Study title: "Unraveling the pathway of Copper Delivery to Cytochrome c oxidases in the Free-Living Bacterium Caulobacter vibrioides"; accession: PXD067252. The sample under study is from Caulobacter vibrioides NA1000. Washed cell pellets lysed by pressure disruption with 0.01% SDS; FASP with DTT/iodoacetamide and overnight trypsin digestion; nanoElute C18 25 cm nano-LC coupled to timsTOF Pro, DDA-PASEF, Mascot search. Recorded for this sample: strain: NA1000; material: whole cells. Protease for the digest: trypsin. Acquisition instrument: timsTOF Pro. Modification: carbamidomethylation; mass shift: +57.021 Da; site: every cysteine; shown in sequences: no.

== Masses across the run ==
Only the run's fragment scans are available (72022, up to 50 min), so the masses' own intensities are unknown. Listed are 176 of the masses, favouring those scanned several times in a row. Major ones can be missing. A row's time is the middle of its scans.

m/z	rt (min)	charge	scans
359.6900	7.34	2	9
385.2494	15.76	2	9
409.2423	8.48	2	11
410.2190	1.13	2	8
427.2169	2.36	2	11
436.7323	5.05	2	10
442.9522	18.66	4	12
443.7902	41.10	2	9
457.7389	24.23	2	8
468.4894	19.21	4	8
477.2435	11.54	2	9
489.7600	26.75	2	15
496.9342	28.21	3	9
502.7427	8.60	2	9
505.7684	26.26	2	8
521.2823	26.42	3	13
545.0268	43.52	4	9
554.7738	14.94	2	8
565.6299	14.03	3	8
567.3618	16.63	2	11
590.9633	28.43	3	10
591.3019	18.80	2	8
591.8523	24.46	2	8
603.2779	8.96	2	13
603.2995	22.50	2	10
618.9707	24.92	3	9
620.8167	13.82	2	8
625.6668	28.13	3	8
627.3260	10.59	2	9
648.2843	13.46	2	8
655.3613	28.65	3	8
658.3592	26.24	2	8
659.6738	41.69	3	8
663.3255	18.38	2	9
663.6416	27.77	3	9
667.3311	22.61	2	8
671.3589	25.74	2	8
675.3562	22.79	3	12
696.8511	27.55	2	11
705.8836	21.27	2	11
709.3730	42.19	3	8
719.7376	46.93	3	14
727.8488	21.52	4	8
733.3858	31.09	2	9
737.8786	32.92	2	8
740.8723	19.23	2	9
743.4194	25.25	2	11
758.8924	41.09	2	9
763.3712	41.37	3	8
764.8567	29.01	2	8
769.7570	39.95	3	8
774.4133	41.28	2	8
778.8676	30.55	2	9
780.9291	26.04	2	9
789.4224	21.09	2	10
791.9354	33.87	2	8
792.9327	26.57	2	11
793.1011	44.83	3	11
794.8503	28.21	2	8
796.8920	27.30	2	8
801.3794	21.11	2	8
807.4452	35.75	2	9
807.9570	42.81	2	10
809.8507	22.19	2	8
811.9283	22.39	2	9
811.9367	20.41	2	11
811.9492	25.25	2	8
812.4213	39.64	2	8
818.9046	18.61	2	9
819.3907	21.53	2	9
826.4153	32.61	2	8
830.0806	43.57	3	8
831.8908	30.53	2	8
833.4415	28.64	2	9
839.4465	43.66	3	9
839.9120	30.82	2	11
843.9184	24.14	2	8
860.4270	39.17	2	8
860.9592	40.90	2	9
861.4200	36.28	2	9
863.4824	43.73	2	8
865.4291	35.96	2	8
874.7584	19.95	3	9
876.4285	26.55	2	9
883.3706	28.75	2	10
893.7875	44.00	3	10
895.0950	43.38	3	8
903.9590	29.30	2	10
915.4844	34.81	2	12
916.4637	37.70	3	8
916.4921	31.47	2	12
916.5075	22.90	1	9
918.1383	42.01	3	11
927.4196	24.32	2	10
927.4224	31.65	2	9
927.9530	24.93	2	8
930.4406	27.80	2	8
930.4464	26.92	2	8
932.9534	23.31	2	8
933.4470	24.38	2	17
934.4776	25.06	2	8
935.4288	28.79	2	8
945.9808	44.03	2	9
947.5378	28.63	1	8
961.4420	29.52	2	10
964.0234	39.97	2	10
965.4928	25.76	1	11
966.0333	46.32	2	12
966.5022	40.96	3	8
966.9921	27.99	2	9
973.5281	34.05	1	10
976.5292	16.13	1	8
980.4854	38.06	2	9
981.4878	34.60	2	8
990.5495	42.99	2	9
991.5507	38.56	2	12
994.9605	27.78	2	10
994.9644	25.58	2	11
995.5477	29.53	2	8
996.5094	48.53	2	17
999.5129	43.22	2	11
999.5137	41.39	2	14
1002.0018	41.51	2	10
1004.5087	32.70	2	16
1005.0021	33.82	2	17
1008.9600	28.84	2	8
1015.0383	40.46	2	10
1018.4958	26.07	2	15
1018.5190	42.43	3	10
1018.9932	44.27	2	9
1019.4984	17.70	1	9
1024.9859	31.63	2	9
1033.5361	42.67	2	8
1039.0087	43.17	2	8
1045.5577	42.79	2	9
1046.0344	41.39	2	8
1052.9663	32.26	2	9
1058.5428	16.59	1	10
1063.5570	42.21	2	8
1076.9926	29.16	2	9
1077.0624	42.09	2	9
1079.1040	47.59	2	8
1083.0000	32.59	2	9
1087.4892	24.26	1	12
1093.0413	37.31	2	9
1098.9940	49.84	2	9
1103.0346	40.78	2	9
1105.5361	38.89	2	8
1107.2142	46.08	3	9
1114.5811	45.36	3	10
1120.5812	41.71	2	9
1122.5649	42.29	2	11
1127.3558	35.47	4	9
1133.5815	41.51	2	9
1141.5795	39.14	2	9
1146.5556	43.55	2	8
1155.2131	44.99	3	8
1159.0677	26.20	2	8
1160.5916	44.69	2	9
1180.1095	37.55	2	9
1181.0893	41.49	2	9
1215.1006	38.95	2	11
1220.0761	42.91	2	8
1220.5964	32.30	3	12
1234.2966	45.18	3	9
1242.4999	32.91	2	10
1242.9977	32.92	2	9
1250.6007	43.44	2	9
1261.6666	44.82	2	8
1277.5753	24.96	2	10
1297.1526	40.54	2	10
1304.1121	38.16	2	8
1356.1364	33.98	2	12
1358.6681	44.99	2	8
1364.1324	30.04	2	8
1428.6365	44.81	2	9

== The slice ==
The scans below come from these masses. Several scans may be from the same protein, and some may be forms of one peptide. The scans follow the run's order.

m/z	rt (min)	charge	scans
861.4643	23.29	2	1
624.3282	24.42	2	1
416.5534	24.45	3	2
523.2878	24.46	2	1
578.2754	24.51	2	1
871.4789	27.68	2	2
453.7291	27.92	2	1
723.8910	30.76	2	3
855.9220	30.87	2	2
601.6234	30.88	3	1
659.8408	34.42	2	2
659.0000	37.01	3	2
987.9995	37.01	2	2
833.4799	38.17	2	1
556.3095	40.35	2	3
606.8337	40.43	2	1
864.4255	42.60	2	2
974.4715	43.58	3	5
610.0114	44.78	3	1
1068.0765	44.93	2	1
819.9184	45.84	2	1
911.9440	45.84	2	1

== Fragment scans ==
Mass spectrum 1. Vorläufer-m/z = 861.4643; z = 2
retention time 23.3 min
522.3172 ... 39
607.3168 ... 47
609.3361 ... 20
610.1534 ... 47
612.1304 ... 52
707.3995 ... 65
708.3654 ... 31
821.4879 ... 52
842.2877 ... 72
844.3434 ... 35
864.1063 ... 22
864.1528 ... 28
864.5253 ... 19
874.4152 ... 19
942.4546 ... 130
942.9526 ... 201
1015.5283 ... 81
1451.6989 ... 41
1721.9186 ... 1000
Annotated peaks:
522.32	y(4)
707.40	y(7) +AGG
607.32	b(6)
708.37	b(7) +T
1015.53	b(10) +GHL
1721.92	precursor
Sequence: GVIAHETGHLAGGHPIR (confidence 90%)

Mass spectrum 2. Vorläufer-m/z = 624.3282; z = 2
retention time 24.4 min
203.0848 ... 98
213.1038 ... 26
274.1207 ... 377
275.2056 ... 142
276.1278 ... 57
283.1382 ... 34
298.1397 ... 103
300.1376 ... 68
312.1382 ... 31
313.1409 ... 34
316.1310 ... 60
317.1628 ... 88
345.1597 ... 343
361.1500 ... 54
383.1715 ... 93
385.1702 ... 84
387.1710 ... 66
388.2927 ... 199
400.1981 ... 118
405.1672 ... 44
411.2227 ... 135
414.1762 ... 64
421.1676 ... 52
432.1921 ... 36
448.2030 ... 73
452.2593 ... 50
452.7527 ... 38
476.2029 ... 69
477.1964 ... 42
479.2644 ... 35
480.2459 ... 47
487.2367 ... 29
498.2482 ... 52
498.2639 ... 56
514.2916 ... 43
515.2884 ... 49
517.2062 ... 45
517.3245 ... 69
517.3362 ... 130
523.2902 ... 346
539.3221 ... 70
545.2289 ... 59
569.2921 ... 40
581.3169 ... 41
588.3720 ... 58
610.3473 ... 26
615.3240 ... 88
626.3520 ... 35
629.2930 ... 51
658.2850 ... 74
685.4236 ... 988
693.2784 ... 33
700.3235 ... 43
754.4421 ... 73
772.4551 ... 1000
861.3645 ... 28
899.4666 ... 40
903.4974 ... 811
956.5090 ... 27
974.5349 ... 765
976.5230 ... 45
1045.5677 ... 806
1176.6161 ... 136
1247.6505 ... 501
Annotated peaks:
275.21	y(2) +KK
388.29	y(3) +L
517.34	y(4) +E
588.37	y(5) +A
685.42	y(6) +P
772.46	y(7) +S
903.50	y(8) +M
452.26	y(8)²⁺
974.53	y(9) +A
1045.57	y(10) +A
523.29	y(10)²⁺
1176.62	y(11) +M
203.08	b(2) +AM
274.12	b(3) +A
345.16	b(4) +A
476.20	b(5) +M
754.44	y(7)-H2O
479.26	y(9)-NH3²⁺
514.29	y(10)-H2O²⁺
545.23	b(6)-H2O
317.16	a(4)
448.20	a(5)
615.32	precursor-H2O²⁺
1247.65	precursor
298.14	int PAE
316.13	int MSP
385.17	int SPAE
387.17	int AMSP
411.22	int PAEL
539.32	int PAELK
Sequence: AMAAMSPAELKK (confidence 99%)

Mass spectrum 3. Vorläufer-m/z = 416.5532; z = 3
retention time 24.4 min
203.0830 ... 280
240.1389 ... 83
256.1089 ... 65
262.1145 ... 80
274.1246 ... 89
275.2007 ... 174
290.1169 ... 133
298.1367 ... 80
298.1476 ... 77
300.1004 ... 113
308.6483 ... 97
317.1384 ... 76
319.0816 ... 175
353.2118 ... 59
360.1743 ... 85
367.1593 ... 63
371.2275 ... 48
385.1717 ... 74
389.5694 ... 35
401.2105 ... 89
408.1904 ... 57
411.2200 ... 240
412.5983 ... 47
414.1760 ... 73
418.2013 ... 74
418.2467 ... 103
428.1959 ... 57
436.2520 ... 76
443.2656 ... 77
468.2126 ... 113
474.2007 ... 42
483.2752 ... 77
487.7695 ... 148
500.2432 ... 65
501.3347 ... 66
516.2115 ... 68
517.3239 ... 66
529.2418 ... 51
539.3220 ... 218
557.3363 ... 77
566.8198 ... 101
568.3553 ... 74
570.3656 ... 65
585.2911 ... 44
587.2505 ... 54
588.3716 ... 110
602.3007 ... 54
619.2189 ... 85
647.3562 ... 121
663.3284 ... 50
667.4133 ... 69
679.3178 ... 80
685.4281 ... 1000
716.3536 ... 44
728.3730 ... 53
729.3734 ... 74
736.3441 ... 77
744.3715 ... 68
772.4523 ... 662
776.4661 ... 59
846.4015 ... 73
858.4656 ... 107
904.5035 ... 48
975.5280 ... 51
The same neutral mass as scan 2, at another charge and at about the same time. Shared peaks include that scan's b(2), b(3), y(5), y(6) and y(7).
Annotated peaks:
588.37	y(5)
685.43	y(6) +P
772.45	y(7) +S
487.77	y(9)²⁺ +AM
203.08	b(2) +AM
274.12	b(3) +A
570.37	y(5)-H2O
667.41	y(6)-H2O
256.11	b(3)-H2O
290.12	int AMS
298.14	int PAE
371.23	int ELK
385.17	int SPAE
411.22	int PAEL
539.32	int PAELK
Sequence: AMAAMSPAELKK (confidence 90%)

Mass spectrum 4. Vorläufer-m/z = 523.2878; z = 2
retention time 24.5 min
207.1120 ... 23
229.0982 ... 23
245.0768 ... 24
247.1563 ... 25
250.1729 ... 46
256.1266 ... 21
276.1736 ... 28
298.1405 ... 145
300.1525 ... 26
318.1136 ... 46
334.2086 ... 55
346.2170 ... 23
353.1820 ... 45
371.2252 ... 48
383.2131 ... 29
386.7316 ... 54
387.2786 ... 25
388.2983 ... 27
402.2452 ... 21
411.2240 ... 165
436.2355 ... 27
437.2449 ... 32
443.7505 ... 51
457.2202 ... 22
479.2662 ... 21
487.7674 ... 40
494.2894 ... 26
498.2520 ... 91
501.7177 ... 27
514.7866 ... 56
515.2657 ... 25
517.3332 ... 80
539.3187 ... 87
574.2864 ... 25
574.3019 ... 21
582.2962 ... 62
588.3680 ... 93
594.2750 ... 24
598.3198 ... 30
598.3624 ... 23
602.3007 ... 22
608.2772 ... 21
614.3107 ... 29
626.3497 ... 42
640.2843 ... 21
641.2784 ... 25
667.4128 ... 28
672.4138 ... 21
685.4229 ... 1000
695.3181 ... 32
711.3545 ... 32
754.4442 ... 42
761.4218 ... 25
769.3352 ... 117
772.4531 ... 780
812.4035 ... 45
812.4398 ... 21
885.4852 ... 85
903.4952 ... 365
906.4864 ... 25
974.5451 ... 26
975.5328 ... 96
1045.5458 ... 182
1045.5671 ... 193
Relative to scan 3, the neutral mass is about 202.08 Da lighter. The peaks in common include that scan's y(5), y(6), y(7) and y(9)²⁺.
Annotated peaks:
517.33	y(4)
588.37	y(5) +A
685.42	y(6) +P
772.45	y(7) +S
386.73	y(7)²⁺
903.50	y(8) +M
974.55	y(9) +A
487.77	y(9)²⁺
667.41	y(6)-H2O
334.21	y(6)-H2O²⁺
754.44	y(7)-H2O
885.49	y(8)-H2O
1045.57	precursor
256.13	int SPA
298.14	int PAE
371.23	int ELK
411.22	int PAEL
539.32	int PAELK
Sequence: AAMSPAELKK (confidence 99%)

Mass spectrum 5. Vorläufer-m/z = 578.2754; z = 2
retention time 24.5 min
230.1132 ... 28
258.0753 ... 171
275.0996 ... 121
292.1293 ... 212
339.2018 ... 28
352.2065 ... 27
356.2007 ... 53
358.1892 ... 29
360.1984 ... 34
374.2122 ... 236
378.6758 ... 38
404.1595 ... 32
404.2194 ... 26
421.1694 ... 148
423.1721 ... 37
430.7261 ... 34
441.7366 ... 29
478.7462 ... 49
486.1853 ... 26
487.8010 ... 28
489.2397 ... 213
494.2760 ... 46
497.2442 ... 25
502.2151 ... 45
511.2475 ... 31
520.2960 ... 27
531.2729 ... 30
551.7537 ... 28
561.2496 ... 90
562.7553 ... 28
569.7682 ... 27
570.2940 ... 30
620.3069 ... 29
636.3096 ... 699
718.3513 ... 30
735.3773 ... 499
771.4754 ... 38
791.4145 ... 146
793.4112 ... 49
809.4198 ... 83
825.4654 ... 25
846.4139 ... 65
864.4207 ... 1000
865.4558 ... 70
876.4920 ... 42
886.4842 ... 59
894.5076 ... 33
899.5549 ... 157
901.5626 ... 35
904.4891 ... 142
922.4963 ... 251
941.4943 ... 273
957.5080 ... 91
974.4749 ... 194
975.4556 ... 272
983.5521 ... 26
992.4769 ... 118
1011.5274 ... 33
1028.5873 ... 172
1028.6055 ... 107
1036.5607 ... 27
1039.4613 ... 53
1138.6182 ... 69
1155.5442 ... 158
Annotated peaks:
374.21	y(3) +QAR
489.24	y(4) +D
636.31	y(5) +F
735.38	y(6) +V
864.42	y(7) +E
992.48	y(8) +Q
292.13	b(2) +YQ
421.17	b(3) +E
356.20	y(3)-H2O
718.35	y(6)-NH3
846.41	y(7)-H2O
974.47	y(8)-H2O
975.46	y(8)-NH3
275.10	b(2)-NH3
1155.54	precursor
Sequence: YQEVFDQAR (confidence 99%)

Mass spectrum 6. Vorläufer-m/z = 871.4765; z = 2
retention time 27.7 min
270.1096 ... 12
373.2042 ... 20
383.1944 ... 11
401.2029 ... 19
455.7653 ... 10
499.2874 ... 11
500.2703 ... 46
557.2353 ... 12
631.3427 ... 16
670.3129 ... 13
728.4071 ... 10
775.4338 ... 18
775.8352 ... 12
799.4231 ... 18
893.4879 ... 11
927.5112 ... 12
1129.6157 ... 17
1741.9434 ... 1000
Annotated peaks:
631.34	y(5)
1129.62	y(10)
401.20	b(4)
500.27	b(5) +V
927.51	b(9)
499.29	y(4)-H2O
270.11	b(3)-H2O
383.19	b(4)-H2O
1741.94	precursor
Sequence: ATDIVLASRPSNQELK (confidence 90%)

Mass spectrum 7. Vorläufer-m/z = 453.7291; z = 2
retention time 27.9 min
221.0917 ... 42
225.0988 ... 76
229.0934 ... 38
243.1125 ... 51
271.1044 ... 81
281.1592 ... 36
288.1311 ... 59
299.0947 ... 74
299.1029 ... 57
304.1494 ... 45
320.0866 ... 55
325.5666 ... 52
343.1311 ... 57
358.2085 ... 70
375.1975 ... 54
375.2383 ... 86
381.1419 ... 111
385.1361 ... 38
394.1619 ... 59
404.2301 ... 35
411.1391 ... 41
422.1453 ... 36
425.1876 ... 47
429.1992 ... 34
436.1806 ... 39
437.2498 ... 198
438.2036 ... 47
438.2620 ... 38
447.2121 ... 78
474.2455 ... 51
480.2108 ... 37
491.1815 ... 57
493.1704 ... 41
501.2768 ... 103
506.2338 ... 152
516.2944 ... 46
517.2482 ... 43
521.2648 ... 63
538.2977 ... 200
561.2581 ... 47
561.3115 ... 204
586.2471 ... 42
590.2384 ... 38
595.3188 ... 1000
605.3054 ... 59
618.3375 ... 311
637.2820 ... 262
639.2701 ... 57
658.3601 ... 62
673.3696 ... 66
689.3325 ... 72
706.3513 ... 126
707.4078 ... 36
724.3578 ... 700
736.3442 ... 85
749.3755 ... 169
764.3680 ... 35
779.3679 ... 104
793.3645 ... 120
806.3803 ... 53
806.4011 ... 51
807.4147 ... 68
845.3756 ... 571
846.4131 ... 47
Annotated peaks:
375.20	y(3) +AER
506.23	y(4) +M
637.28	y(5) +M
736.34	y(6) +V
793.36	y(7) +G
Sequence: LGVMMAER (confidence 90%)

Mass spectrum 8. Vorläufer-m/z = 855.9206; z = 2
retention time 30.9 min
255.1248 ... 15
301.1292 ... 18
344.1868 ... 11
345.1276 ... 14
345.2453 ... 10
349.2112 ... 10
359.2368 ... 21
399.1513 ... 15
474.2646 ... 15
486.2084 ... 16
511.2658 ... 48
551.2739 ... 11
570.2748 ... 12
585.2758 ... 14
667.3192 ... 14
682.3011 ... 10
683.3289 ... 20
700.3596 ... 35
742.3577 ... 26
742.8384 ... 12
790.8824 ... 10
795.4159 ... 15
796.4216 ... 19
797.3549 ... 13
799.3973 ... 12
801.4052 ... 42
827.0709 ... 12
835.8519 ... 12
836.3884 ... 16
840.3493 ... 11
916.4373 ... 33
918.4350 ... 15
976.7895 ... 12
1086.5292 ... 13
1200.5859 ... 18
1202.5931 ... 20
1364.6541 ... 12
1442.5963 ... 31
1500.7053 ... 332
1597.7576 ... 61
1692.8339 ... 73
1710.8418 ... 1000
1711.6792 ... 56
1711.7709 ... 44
Annotated peaks:
359.24	y(3) +LAR
474.26	y(4) +D
700.36	y(6) +PE
801.41	y(7) +T
916.44	y(8) +D
1086.53	y(10) +AV
1200.59	y(11) +N
1500.71	y(13) +HY
1597.76	y(14) +P
511.27	b(4)
795.42	b(7) +NAV
683.33	y(6)-NH3
790.88	y(14)-NH3²⁺
1710.84	precursor
486.21	int HYNA
Sequence: LPHYNAVDTPEDLAR (confidence 99%)

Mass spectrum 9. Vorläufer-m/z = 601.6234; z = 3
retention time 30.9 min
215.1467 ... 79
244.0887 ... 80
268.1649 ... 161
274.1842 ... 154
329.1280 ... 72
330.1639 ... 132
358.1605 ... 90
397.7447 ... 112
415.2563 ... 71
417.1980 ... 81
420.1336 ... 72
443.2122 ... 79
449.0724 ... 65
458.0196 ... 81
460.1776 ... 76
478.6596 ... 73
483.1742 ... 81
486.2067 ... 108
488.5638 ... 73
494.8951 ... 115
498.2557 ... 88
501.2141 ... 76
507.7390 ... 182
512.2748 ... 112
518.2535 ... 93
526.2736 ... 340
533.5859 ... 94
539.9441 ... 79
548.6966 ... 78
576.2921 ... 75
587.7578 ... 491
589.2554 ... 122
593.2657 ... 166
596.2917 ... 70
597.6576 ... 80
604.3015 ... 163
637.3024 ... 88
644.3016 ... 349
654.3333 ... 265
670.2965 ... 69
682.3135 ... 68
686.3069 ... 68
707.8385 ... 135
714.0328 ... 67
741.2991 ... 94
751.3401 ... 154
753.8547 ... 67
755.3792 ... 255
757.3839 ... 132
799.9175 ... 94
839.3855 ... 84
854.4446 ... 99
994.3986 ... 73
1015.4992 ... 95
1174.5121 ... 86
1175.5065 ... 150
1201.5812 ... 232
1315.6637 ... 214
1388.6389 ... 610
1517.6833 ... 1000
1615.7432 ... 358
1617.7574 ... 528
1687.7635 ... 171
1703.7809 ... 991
Annotated peaks:
274.18	y(2) +VR
526.27	y(4) +HD
654.33	y(5) +Q
755.38	y(6) +T
854.44	y(7) +V
507.74	y(8)²⁺ +C
1174.51	y(9) +C
587.76	y(9)²⁺
644.30	y(10)²⁺ +I
1388.64	y(11) +T
1517.68	y(12) +E
1703.78	y(14) +SV
637.30	y(5)-NH3
686.31	y(11)-NH3²⁺
268.16	b(3)-H2O
498.26	b(5)-H2O
330.16	int VET
417.20	int SVET
420.13	int CCV
Sequence: VSVETICCVTQHDVR (confidence 99%)

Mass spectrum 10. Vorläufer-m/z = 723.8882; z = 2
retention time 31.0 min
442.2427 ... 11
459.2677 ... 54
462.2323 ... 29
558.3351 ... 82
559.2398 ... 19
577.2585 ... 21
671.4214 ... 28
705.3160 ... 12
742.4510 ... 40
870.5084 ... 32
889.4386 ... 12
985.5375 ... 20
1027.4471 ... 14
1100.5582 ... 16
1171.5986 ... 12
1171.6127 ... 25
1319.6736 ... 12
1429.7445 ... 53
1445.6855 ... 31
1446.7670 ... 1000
Annotated peaks:
459.27	y(5)
558.34	y(6) +V
671.42	y(7) +I
742.45	y(8) +A
870.51	y(9) +Q
985.54	y(10) +D
1100.56	y(11) +D
1171.61	y(12) +A
462.23	b(4)
577.26	b(5) +D
705.32	b(6) +Q
889.44	b(8) +AI
442.24	y(5)-NH3
559.24	b(5)-H2O
1446.77	precursor
Sequence: KFADDQAIVGGLGR (confidence 99%)

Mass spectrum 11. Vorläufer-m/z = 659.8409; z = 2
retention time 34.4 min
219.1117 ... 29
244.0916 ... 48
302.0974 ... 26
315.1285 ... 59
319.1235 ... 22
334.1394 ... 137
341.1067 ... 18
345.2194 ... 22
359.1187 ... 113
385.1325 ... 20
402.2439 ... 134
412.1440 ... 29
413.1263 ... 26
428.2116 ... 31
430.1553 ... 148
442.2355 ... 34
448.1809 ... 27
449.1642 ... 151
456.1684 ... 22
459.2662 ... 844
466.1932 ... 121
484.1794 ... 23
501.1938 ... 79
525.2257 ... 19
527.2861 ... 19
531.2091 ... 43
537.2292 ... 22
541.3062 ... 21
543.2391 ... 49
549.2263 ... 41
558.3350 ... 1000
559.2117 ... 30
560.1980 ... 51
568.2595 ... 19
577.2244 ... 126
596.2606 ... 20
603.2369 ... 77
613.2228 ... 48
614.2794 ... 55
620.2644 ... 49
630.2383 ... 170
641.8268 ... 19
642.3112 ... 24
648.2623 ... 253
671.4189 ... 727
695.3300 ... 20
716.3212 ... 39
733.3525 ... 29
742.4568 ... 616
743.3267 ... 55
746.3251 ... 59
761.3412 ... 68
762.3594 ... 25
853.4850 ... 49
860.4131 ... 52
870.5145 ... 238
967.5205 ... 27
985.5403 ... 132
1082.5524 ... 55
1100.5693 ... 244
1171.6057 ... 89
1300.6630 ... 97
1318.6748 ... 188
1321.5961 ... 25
Relative to scan 10, this peptide measures about 128.09 Da lighter. The peaks in common include that scan's y(5), y(6), y(7), y(8), y(9), y(10), y(11) and y(12). Shifted by that mass: scan 10's b(4) to 334.14 (b(3) here), b(5) to 449.16 (b(4) here), b(6) to 577.22 (b(5) here), b(8) to 761.34 (b(7) here).
Annotated peaks:
402.24	y(4)
459.27	y(5) +G
558.34	y(6) +V
671.42	y(7) +I
742.46	y(8) +A
870.51	y(9) +Q
985.54	y(10) +D
1100.57	y(11) +D
1171.61	y(12) +A
219.11	b(2) +FA
334.14	b(3) +D
449.16	b(4) +D
577.22	b(5) +Q
648.26	b(6) +A
761.34	b(7) +I
860.41	b(8) +V
442.24	y(5)-NH3
541.31	y(6)-NH3
853.49	y(9)-NH3
1082.55	y(11)-H2O
559.21	b(5)-H2O
560.20	b(5)-NH3
549.23	a(5)
620.26	a(6)
733.35	a(7)
1318.67	precursor
244.09	int DQ
302.10	int ADD
315.13	int DQA
359.12	int DDQ
428.21	int DQAI
430.16	int ADDQ
Sequence: FADDQAIVGGLGR (confidence 99%)

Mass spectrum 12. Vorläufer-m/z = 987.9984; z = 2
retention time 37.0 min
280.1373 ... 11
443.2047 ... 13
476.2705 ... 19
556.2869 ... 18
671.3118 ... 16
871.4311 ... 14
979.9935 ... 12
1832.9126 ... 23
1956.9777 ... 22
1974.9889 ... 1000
Annotated peaks:
476.27	y(4)
1832.91	y(15)
280.14	b(3) +AAH
443.20	b(4) +Y
556.29	b(5) +L
671.31	b(6) +D
871.43	b(15)²⁺
1974.99	precursor
Sequence: AAHYLDFERPIADLESK (confidence 90%)

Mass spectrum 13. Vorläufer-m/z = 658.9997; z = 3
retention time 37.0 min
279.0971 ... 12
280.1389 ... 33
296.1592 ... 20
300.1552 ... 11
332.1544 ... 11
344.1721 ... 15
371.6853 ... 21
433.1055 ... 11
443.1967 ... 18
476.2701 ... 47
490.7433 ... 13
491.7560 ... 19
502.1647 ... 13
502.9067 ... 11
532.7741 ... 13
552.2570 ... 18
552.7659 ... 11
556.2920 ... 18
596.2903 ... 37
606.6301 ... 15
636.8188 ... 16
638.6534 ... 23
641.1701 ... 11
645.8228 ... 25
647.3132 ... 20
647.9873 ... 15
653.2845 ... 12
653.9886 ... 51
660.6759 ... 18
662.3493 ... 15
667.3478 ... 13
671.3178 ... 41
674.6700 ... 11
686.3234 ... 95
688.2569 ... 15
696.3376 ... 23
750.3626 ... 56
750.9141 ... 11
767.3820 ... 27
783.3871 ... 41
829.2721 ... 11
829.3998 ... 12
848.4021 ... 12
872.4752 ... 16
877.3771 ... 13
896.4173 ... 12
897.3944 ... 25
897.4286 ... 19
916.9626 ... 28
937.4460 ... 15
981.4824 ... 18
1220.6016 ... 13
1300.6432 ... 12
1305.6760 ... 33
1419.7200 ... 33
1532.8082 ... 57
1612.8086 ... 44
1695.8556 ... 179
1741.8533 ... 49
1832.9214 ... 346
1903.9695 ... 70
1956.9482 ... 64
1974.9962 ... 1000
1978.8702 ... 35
The same neutral mass as scan 12, at another charge and at about the same time. Recurring here: that scan's b(3), b(4), b(5), b(6), y(4) and y(15).
Annotated peaks:
476.27	y(4)
872.48	y(8)
1419.72	y(12)
1532.81	y(13) +L
1695.86	y(14) +Y
1832.92	y(15) +H
916.96	y(15)²⁺
1903.97	y(16) +A
280.14	b(3) +AAH
443.20	b(4) +Y
556.29	b(5) +L
671.32	b(6) +D
552.26	b(9)²⁺ +FER
750.36	b(13)²⁺
1612.81	b(14) +L
1741.85	b(15) +E
1975.00	precursor
300.16	int IAD
Sequence: AAHYLDFERPIADLESK (confidence 99%)
Likely interfering peptide: VM(+15.99)RPGEPPTVEAAEAMFK/3 at m/z 659.32, with y(6) 696.34, b(7) 783.39, y(8) 896.42, b(9) 981.48

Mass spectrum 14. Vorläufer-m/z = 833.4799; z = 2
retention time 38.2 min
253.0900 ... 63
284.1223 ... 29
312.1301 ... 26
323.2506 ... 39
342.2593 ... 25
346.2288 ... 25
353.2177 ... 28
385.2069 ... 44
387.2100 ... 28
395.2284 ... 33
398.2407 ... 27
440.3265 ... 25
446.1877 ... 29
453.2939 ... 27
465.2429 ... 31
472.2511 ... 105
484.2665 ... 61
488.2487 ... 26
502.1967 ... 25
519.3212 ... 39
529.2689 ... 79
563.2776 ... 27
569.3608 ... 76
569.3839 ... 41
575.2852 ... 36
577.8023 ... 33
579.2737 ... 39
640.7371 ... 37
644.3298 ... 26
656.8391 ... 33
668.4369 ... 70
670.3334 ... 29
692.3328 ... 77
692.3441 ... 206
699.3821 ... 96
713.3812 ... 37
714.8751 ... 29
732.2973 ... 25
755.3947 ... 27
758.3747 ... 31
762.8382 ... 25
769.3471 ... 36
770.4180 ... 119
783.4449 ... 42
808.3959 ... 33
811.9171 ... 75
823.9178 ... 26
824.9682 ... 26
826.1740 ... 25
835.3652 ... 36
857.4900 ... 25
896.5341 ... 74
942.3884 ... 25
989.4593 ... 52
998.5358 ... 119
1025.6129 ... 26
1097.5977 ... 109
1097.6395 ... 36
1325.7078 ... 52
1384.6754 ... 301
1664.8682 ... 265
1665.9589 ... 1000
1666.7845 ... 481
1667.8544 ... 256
Annotated peaks:
472.25	y(4)
529.27	y(5) +G
699.38	y(7) +GL
770.42	y(8) +A
998.54	y(10) +DI
1097.60	y(11) +V
1325.71	y(13) +EV
569.36	b(5)
668.44	b(6) +V
896.53	b(8) +DI
323.25	b(3)-H2O
824.97	precursor-NH3²⁺
1665.96	precursor
Sequence: IKVEVVDIAGLGPAER (confidence 90%)

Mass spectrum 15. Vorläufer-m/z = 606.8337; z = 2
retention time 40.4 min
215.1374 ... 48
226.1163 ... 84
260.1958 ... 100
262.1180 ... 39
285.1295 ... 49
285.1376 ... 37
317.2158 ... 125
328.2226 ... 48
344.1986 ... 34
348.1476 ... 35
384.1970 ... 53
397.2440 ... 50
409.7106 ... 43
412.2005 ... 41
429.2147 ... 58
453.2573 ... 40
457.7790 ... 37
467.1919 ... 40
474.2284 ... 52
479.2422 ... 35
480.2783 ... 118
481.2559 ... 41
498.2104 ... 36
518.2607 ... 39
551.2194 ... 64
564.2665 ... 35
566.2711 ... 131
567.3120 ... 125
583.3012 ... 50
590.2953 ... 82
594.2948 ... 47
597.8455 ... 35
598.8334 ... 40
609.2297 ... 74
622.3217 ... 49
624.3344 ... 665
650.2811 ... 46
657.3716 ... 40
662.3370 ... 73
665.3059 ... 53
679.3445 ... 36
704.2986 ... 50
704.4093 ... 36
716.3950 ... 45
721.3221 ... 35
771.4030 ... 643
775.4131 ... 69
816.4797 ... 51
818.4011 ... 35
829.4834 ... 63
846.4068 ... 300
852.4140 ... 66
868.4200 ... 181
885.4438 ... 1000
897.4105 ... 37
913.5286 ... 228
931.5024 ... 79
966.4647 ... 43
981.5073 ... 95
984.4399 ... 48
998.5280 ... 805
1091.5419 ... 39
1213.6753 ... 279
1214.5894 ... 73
Annotated peaks:
260.20	y(2) +LK
317.22	y(3) +G
480.28	y(4) +Y
567.31	y(5) +S
624.33	y(6) +G
771.40	y(7) +F
885.44	y(8) +N
998.53	y(9) +L
215.14	b(2) +TL
328.22	b(3) +L
868.42	y(8)-NH3
981.51	y(9)-NH3
262.12	int NF
Sequence: TLLNFGSYGLK (confidence 99%)

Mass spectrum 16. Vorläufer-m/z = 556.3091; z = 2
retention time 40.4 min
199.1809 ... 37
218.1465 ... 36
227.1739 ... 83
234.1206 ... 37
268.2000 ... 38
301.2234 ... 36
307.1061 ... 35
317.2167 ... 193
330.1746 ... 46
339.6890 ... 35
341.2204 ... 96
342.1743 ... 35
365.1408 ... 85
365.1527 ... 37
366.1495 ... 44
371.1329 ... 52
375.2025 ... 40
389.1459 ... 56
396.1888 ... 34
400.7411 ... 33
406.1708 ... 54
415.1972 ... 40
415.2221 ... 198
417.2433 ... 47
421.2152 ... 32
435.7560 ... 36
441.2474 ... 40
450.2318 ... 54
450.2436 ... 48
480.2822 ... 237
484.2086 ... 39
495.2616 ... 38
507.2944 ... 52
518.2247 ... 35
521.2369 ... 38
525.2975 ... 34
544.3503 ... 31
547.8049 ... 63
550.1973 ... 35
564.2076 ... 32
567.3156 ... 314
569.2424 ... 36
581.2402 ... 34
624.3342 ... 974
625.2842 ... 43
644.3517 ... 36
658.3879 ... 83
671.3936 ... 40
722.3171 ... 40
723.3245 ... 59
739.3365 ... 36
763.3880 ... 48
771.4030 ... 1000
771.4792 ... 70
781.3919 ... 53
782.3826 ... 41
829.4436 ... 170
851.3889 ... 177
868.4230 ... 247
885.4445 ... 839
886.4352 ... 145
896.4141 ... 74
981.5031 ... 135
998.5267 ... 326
Compared with scan 15, the neutral mass is about 101.05 Da lighter. The peaks in common include scan 15's y(3), y(4), y(5), y(6), y(7), y(8) and y(9). Moved by the same mass: scan 15's b(3) to 227.17 (b(2) here).
Annotated peaks:
317.22	y(3) +GLK
480.28	y(4) +Y
567.32	y(5) +S
624.33	y(6) +G
771.40	y(7) +F
885.44	y(8) +N
998.53	y(9) +L
227.17	b(2) +LL
341.22	b(3) +N
868.42	y(8)-NH3
981.50	y(9)-NH3
199.18	a(2)
547.80	precursor-NH3²⁺
375.20	int LNF
406.17	int NFGS
Sequence: LLNFGSYGLK (confidence 99%)

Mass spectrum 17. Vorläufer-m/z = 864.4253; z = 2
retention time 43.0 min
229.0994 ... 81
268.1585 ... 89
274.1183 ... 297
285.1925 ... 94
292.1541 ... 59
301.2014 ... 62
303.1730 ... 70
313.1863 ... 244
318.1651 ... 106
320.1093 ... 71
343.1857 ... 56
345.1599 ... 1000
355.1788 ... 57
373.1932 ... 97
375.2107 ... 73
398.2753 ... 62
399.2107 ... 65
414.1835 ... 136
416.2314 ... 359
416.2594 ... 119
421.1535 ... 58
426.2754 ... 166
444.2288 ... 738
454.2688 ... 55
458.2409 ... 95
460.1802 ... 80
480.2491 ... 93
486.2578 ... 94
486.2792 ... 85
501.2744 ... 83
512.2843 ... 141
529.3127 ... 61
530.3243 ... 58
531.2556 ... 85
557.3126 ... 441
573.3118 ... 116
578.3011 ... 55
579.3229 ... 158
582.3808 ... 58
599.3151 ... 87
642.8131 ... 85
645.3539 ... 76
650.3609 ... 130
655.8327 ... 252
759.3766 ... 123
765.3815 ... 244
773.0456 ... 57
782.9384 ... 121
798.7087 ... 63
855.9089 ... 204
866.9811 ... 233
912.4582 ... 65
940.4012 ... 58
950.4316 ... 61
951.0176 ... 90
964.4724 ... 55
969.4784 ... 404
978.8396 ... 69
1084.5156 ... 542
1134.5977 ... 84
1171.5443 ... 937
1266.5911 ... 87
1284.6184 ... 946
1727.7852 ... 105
Annotated peaks:
303.17	y(3) +AGR
416.26	y(4) +L
579.32	y(5) +Y
650.36	y(6) +A
765.38	y(7) +D
912.46	y(8) +F
969.48	y(9) +G
1084.52	y(10) +D
1171.54	y(11) +S
1284.62	y(12) +L
642.81	y(12)²⁺
274.12	b(3) +AMA
345.16	b(4) +A
444.23	b(5) +V
557.31	b(6) +L
759.38	b(8) +SD
1266.59	y(12)-H2O
416.23	a(5)
529.31	a(6)
855.91	precursor-NH3²⁺
373.19	int MAAV
Sequence: AMAAVLSDGFDAYLAGR (confidence 99%)

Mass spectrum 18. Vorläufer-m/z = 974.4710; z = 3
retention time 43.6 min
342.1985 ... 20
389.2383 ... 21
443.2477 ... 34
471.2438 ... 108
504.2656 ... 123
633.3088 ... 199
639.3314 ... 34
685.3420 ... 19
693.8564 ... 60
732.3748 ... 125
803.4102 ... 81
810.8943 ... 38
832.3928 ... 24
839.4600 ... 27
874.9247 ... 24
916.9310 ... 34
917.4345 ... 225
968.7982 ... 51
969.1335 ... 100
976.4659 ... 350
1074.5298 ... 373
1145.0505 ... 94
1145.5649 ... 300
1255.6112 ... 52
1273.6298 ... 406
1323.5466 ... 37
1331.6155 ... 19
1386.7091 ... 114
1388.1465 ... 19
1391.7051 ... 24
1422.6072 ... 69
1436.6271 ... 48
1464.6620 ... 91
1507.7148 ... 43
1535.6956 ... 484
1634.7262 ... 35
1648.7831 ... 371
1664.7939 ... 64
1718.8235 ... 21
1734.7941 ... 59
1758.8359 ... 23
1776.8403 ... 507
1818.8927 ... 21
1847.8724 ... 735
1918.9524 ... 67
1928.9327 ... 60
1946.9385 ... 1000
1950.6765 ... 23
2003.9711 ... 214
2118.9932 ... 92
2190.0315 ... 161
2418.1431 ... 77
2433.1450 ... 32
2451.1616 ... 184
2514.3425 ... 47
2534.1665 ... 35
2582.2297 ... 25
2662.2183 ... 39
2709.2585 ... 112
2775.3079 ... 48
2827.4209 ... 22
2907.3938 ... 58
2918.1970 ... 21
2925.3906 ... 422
Annotated peaks:
389.24	y(3) +ELK
504.27	y(4) +D
633.31	y(5) +E
732.37	y(6) +V
803.41	y(7) +A
1074.53	y(10) +VGD
1145.56	y(11) +A
1273.63	y(12) +Q
1386.71	y(13) +I
693.86	y(13)²⁺
2451.16	y(25)
2709.26	y(27) +EE
342.20	b(3) +IVE
471.24	b(4) +E
639.33	b(6) +PA
1464.66	b(15)
1535.70	b(16) +A
1648.78	b(17) +I
1776.84	b(18) +Q
1847.87	b(19) +A
1946.94	b(20) +V
2003.97	b(21) +G
2118.99	b(22) +D
2190.03	b(23) +A
1145.05	b(24)²⁺ +V
2418.14	b(25) +E
2662.22	b(27) +DE
1331.62	b(27)²⁺
2775.31	b(28) +L
1388.15	b(28)²⁺
1255.61	y(12)-H2O
685.34	y(13)-NH3²⁺
2433.15	y(25)-H2O
1758.84	b(18)-H2O
1928.93	b(20)-H2O
443.25	a(4)
1918.95	a(20)
968.80	precursor-NH3³⁺
969.13	precursor-NH3³⁺+i
Sequence: IVEEPAGGAHSDTEAAIQAVGDAVEDELK (confidence 99%)

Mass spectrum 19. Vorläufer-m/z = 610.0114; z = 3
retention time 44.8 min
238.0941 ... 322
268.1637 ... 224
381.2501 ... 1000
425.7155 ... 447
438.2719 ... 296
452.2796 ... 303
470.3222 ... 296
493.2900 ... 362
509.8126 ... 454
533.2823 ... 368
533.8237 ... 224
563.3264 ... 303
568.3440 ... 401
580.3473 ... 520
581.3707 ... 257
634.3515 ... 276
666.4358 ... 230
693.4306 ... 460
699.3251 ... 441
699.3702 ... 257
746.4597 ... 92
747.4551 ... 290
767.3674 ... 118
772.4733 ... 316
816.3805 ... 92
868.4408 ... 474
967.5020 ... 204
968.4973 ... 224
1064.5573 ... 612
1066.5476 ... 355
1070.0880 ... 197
Annotated peaks:
868.44	y(8)
967.50	y(9) +V
1064.56	y(10) +P
580.35	b(6)
693.43	b(7) +L
425.72	y(8)-H2O²⁺
563.33	b(6)-NH3
746.46	b(8)-H2O
268.16	int PVA
381.25	int ALPV
968.50	y(9)+i
Sequence: QALPVALAPVGLTGMYAR (confidence 90%)

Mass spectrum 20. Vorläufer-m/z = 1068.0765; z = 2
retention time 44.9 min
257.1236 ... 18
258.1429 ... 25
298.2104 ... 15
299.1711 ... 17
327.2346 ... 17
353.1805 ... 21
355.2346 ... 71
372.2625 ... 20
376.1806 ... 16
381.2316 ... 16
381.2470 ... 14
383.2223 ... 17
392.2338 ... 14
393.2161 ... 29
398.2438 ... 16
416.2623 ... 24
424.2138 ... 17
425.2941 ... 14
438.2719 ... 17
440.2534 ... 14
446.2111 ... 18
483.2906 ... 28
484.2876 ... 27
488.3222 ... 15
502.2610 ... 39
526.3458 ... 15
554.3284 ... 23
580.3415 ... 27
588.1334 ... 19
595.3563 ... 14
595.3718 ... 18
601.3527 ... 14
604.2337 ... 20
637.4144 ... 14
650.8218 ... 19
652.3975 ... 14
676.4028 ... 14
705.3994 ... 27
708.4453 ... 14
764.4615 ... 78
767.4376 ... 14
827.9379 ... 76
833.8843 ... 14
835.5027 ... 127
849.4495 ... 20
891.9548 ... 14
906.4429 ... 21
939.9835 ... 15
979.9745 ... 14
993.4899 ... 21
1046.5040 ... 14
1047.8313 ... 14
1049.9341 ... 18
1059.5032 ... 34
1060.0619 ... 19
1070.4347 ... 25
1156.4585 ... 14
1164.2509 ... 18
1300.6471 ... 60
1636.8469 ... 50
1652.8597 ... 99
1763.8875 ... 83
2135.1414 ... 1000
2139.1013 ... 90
Annotated peaks:
416.26	y(4)
1300.65	y(12)
650.82	y(12)²⁺
1652.86	y(16)
355.23	b(4)
483.29	b(5) +Q
580.34	b(6) +P
764.46	b(8) +LA
835.50	b(9) +A
1763.89	y(17)-NH3
676.40	b(7)-NH3
2135.14	precursor
298.21	int ALL
Sequence: GALLQPLAAPMSDFHGLIGAR (confidence 90%)

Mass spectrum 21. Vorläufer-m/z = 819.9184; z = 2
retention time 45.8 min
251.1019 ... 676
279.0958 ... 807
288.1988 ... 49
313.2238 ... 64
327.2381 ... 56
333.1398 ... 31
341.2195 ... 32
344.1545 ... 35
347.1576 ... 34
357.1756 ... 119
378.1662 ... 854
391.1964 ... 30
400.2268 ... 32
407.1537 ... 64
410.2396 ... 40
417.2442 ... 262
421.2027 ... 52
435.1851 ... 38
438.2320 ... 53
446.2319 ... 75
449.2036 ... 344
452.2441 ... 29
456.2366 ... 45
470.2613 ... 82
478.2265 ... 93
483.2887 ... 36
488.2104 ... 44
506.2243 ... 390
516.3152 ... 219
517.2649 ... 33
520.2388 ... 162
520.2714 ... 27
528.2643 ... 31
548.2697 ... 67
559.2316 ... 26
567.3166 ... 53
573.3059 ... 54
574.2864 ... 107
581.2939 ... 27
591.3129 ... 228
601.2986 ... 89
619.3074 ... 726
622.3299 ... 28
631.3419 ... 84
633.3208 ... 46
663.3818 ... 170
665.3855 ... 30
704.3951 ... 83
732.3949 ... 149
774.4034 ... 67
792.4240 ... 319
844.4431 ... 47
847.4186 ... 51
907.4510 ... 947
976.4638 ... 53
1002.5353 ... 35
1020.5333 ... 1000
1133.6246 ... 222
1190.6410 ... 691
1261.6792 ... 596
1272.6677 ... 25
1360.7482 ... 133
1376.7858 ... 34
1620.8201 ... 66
Annotated peaks:
417.24	y(3) +ELR
516.32	y(4) +V
663.38	y(5) +F
792.42	y(6) +E
907.45	y(7) +D
1020.53	y(8) +I
1133.62	y(9) +L
567.32	y(9)²⁺
1190.64	y(10) +G
1261.68	y(11) +A
631.34	y(11)²⁺
1360.75	y(12) +V
279.10	b(2) +DY
378.17	b(3) +V
449.20	b(4) +A
506.22	b(5) +G
619.31	b(6) +L
732.39	b(7) +I
847.42	b(8) +D
976.46	b(9) +E
488.21	b(5)-H2O
601.30	b(6)-H2O
251.10	a(2)
478.23	a(5)
591.31	a(6)
704.40	a(7)
341.22	int VAGL
391.20	int YVAG
Sequence: DYVAGLIDEFVELR (confidence 99%)

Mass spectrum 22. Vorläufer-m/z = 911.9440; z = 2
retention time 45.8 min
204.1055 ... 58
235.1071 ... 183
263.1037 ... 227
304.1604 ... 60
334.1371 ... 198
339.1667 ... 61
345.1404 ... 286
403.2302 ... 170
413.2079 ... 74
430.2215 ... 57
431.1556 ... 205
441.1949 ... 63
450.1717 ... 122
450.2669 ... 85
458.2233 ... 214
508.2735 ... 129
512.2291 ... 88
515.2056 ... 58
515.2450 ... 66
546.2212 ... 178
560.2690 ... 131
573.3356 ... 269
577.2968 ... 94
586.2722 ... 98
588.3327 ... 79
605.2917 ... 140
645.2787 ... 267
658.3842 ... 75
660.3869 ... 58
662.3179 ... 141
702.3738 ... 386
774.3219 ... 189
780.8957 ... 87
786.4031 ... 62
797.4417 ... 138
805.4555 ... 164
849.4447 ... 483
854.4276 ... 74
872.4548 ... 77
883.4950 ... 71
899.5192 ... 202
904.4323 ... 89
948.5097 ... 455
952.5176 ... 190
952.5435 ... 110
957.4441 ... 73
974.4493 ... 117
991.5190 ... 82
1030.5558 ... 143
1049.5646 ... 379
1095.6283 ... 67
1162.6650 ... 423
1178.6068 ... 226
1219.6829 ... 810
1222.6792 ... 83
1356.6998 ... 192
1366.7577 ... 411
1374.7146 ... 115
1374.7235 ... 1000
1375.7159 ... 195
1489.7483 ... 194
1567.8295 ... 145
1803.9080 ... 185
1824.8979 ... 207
Annotated peaks:
304.16	y(2) +ER
403.23	y(3) +V
573.34	y(5) +GL
702.37	y(6) +E
849.44	y(7) +F
948.51	y(8) +V
1049.56	y(9) +T
1178.61	y(10) +E
1374.72	y(12) +PV
1489.75	y(13) +D
780.90	y(14)²⁺ +A
854.43	y(15)²⁺ +F
263.10	b(2) +DF
334.14	b(3) +A
546.22	b(5) +DP
645.28	b(6) +V
774.32	b(7) +E
974.45	b(9) +TV
1356.70	y(12)-H2O
431.16	b(4)-H2O
235.11	a(2)
441.19	int DPVE
1375.72	y(12)+i
Sequence: DFADPVETVFEGLVER (confidence 99%)

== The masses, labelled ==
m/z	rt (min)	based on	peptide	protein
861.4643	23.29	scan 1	GVIAHETGHLAGGHPIR	Zinc metalloprotease (A0A0H3C7U4)
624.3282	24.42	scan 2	AMAAMSPAELKK	accA
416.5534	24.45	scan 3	AMAAMSPAELKK	accA
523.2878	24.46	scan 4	AAMSPAELKK	accA
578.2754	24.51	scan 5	YQEVFDQAR	Zinc metalloprotease (A0A0H3C7U4)
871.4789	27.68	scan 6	ATDIVLASRPSNQELK	Zinc metalloprotease (A0A0H3C7U4)
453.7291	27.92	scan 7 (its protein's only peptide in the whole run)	LGVMMAER	Cro/CI family transcriptional regulator (A0A0H3CER7) (rests on one peptide)
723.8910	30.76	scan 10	KFADDQAIVGGLGR	accA
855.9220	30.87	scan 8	LPHYNAVDTPEDLAR	Zinc metalloprotease (A0A0H3C7U4)
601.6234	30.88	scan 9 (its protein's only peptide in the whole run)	VSVETICCVTQHDVR	Outer membrane protein (A0A0H3C6A2) (rests on one peptide)
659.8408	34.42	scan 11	FADDQAIVGGLGR	accA
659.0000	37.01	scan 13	AAHYLDFERPIADLESK	accA
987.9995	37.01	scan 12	AAHYLDFERPIADLESK	accA
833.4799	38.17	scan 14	IKVEVVDIAGLGPAER	Acetyltransferase domain protein (A0A0H3C680)
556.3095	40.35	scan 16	LLNFGSYGLK	rplP
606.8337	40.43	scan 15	TLLNFGSYGLK	rplP
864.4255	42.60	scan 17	AMAAVLSDGFDAYLAGR	Acetyltransferase domain protein (A0A0H3C680)
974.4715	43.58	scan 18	IVEEPAGGAHSDTEAAIQAVGDAVEDELK	accA
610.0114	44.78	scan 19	QALPVALAPVGLTGMYAR	lldD
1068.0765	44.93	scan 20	GALLQPLAAPMSDFHGLIGAR	Acetyltransferase domain protein (A0A0H3C680)
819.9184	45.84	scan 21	DYVAGLIDEFVELR	accA
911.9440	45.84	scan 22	DFADPVETVFEGLVER	Acetyltransferase domain protein (A0A0H3C680)

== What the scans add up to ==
- Scans 1, 5, 6 and 8: 4 peptides of Zinc metalloprotease (CCNA_01955, A0A0H3C7U4). These scans cover residues 107-123, 207-215, 240-254 and 444-459 of its 473 residues.
- Scans 2, 3, 4, 10, 11, 12, 13, 18 and 21: 7 peptides of Acetyl-coenzyme A carboxylase carboxyl transferase subunit alpha (accA, B8H2N7). These scans cover residues 2-18, 75-88, 92-105 and 265-305 of its 320 residues.
- Scans 14, 17, 20 and 22: 4 peptides of Acetyltransferase domain protein (CCNA_01302, A0A0H3C680). These scans cover residues 6-21, 75-95, 133-149 and 297-312 of its 382 residues.
- Scans 15 and 16: 2 peptides of Large ribosomal subunit protein uL16 (rplP, B8H4E1). These scans cover residues 25-35 of its 143 residues.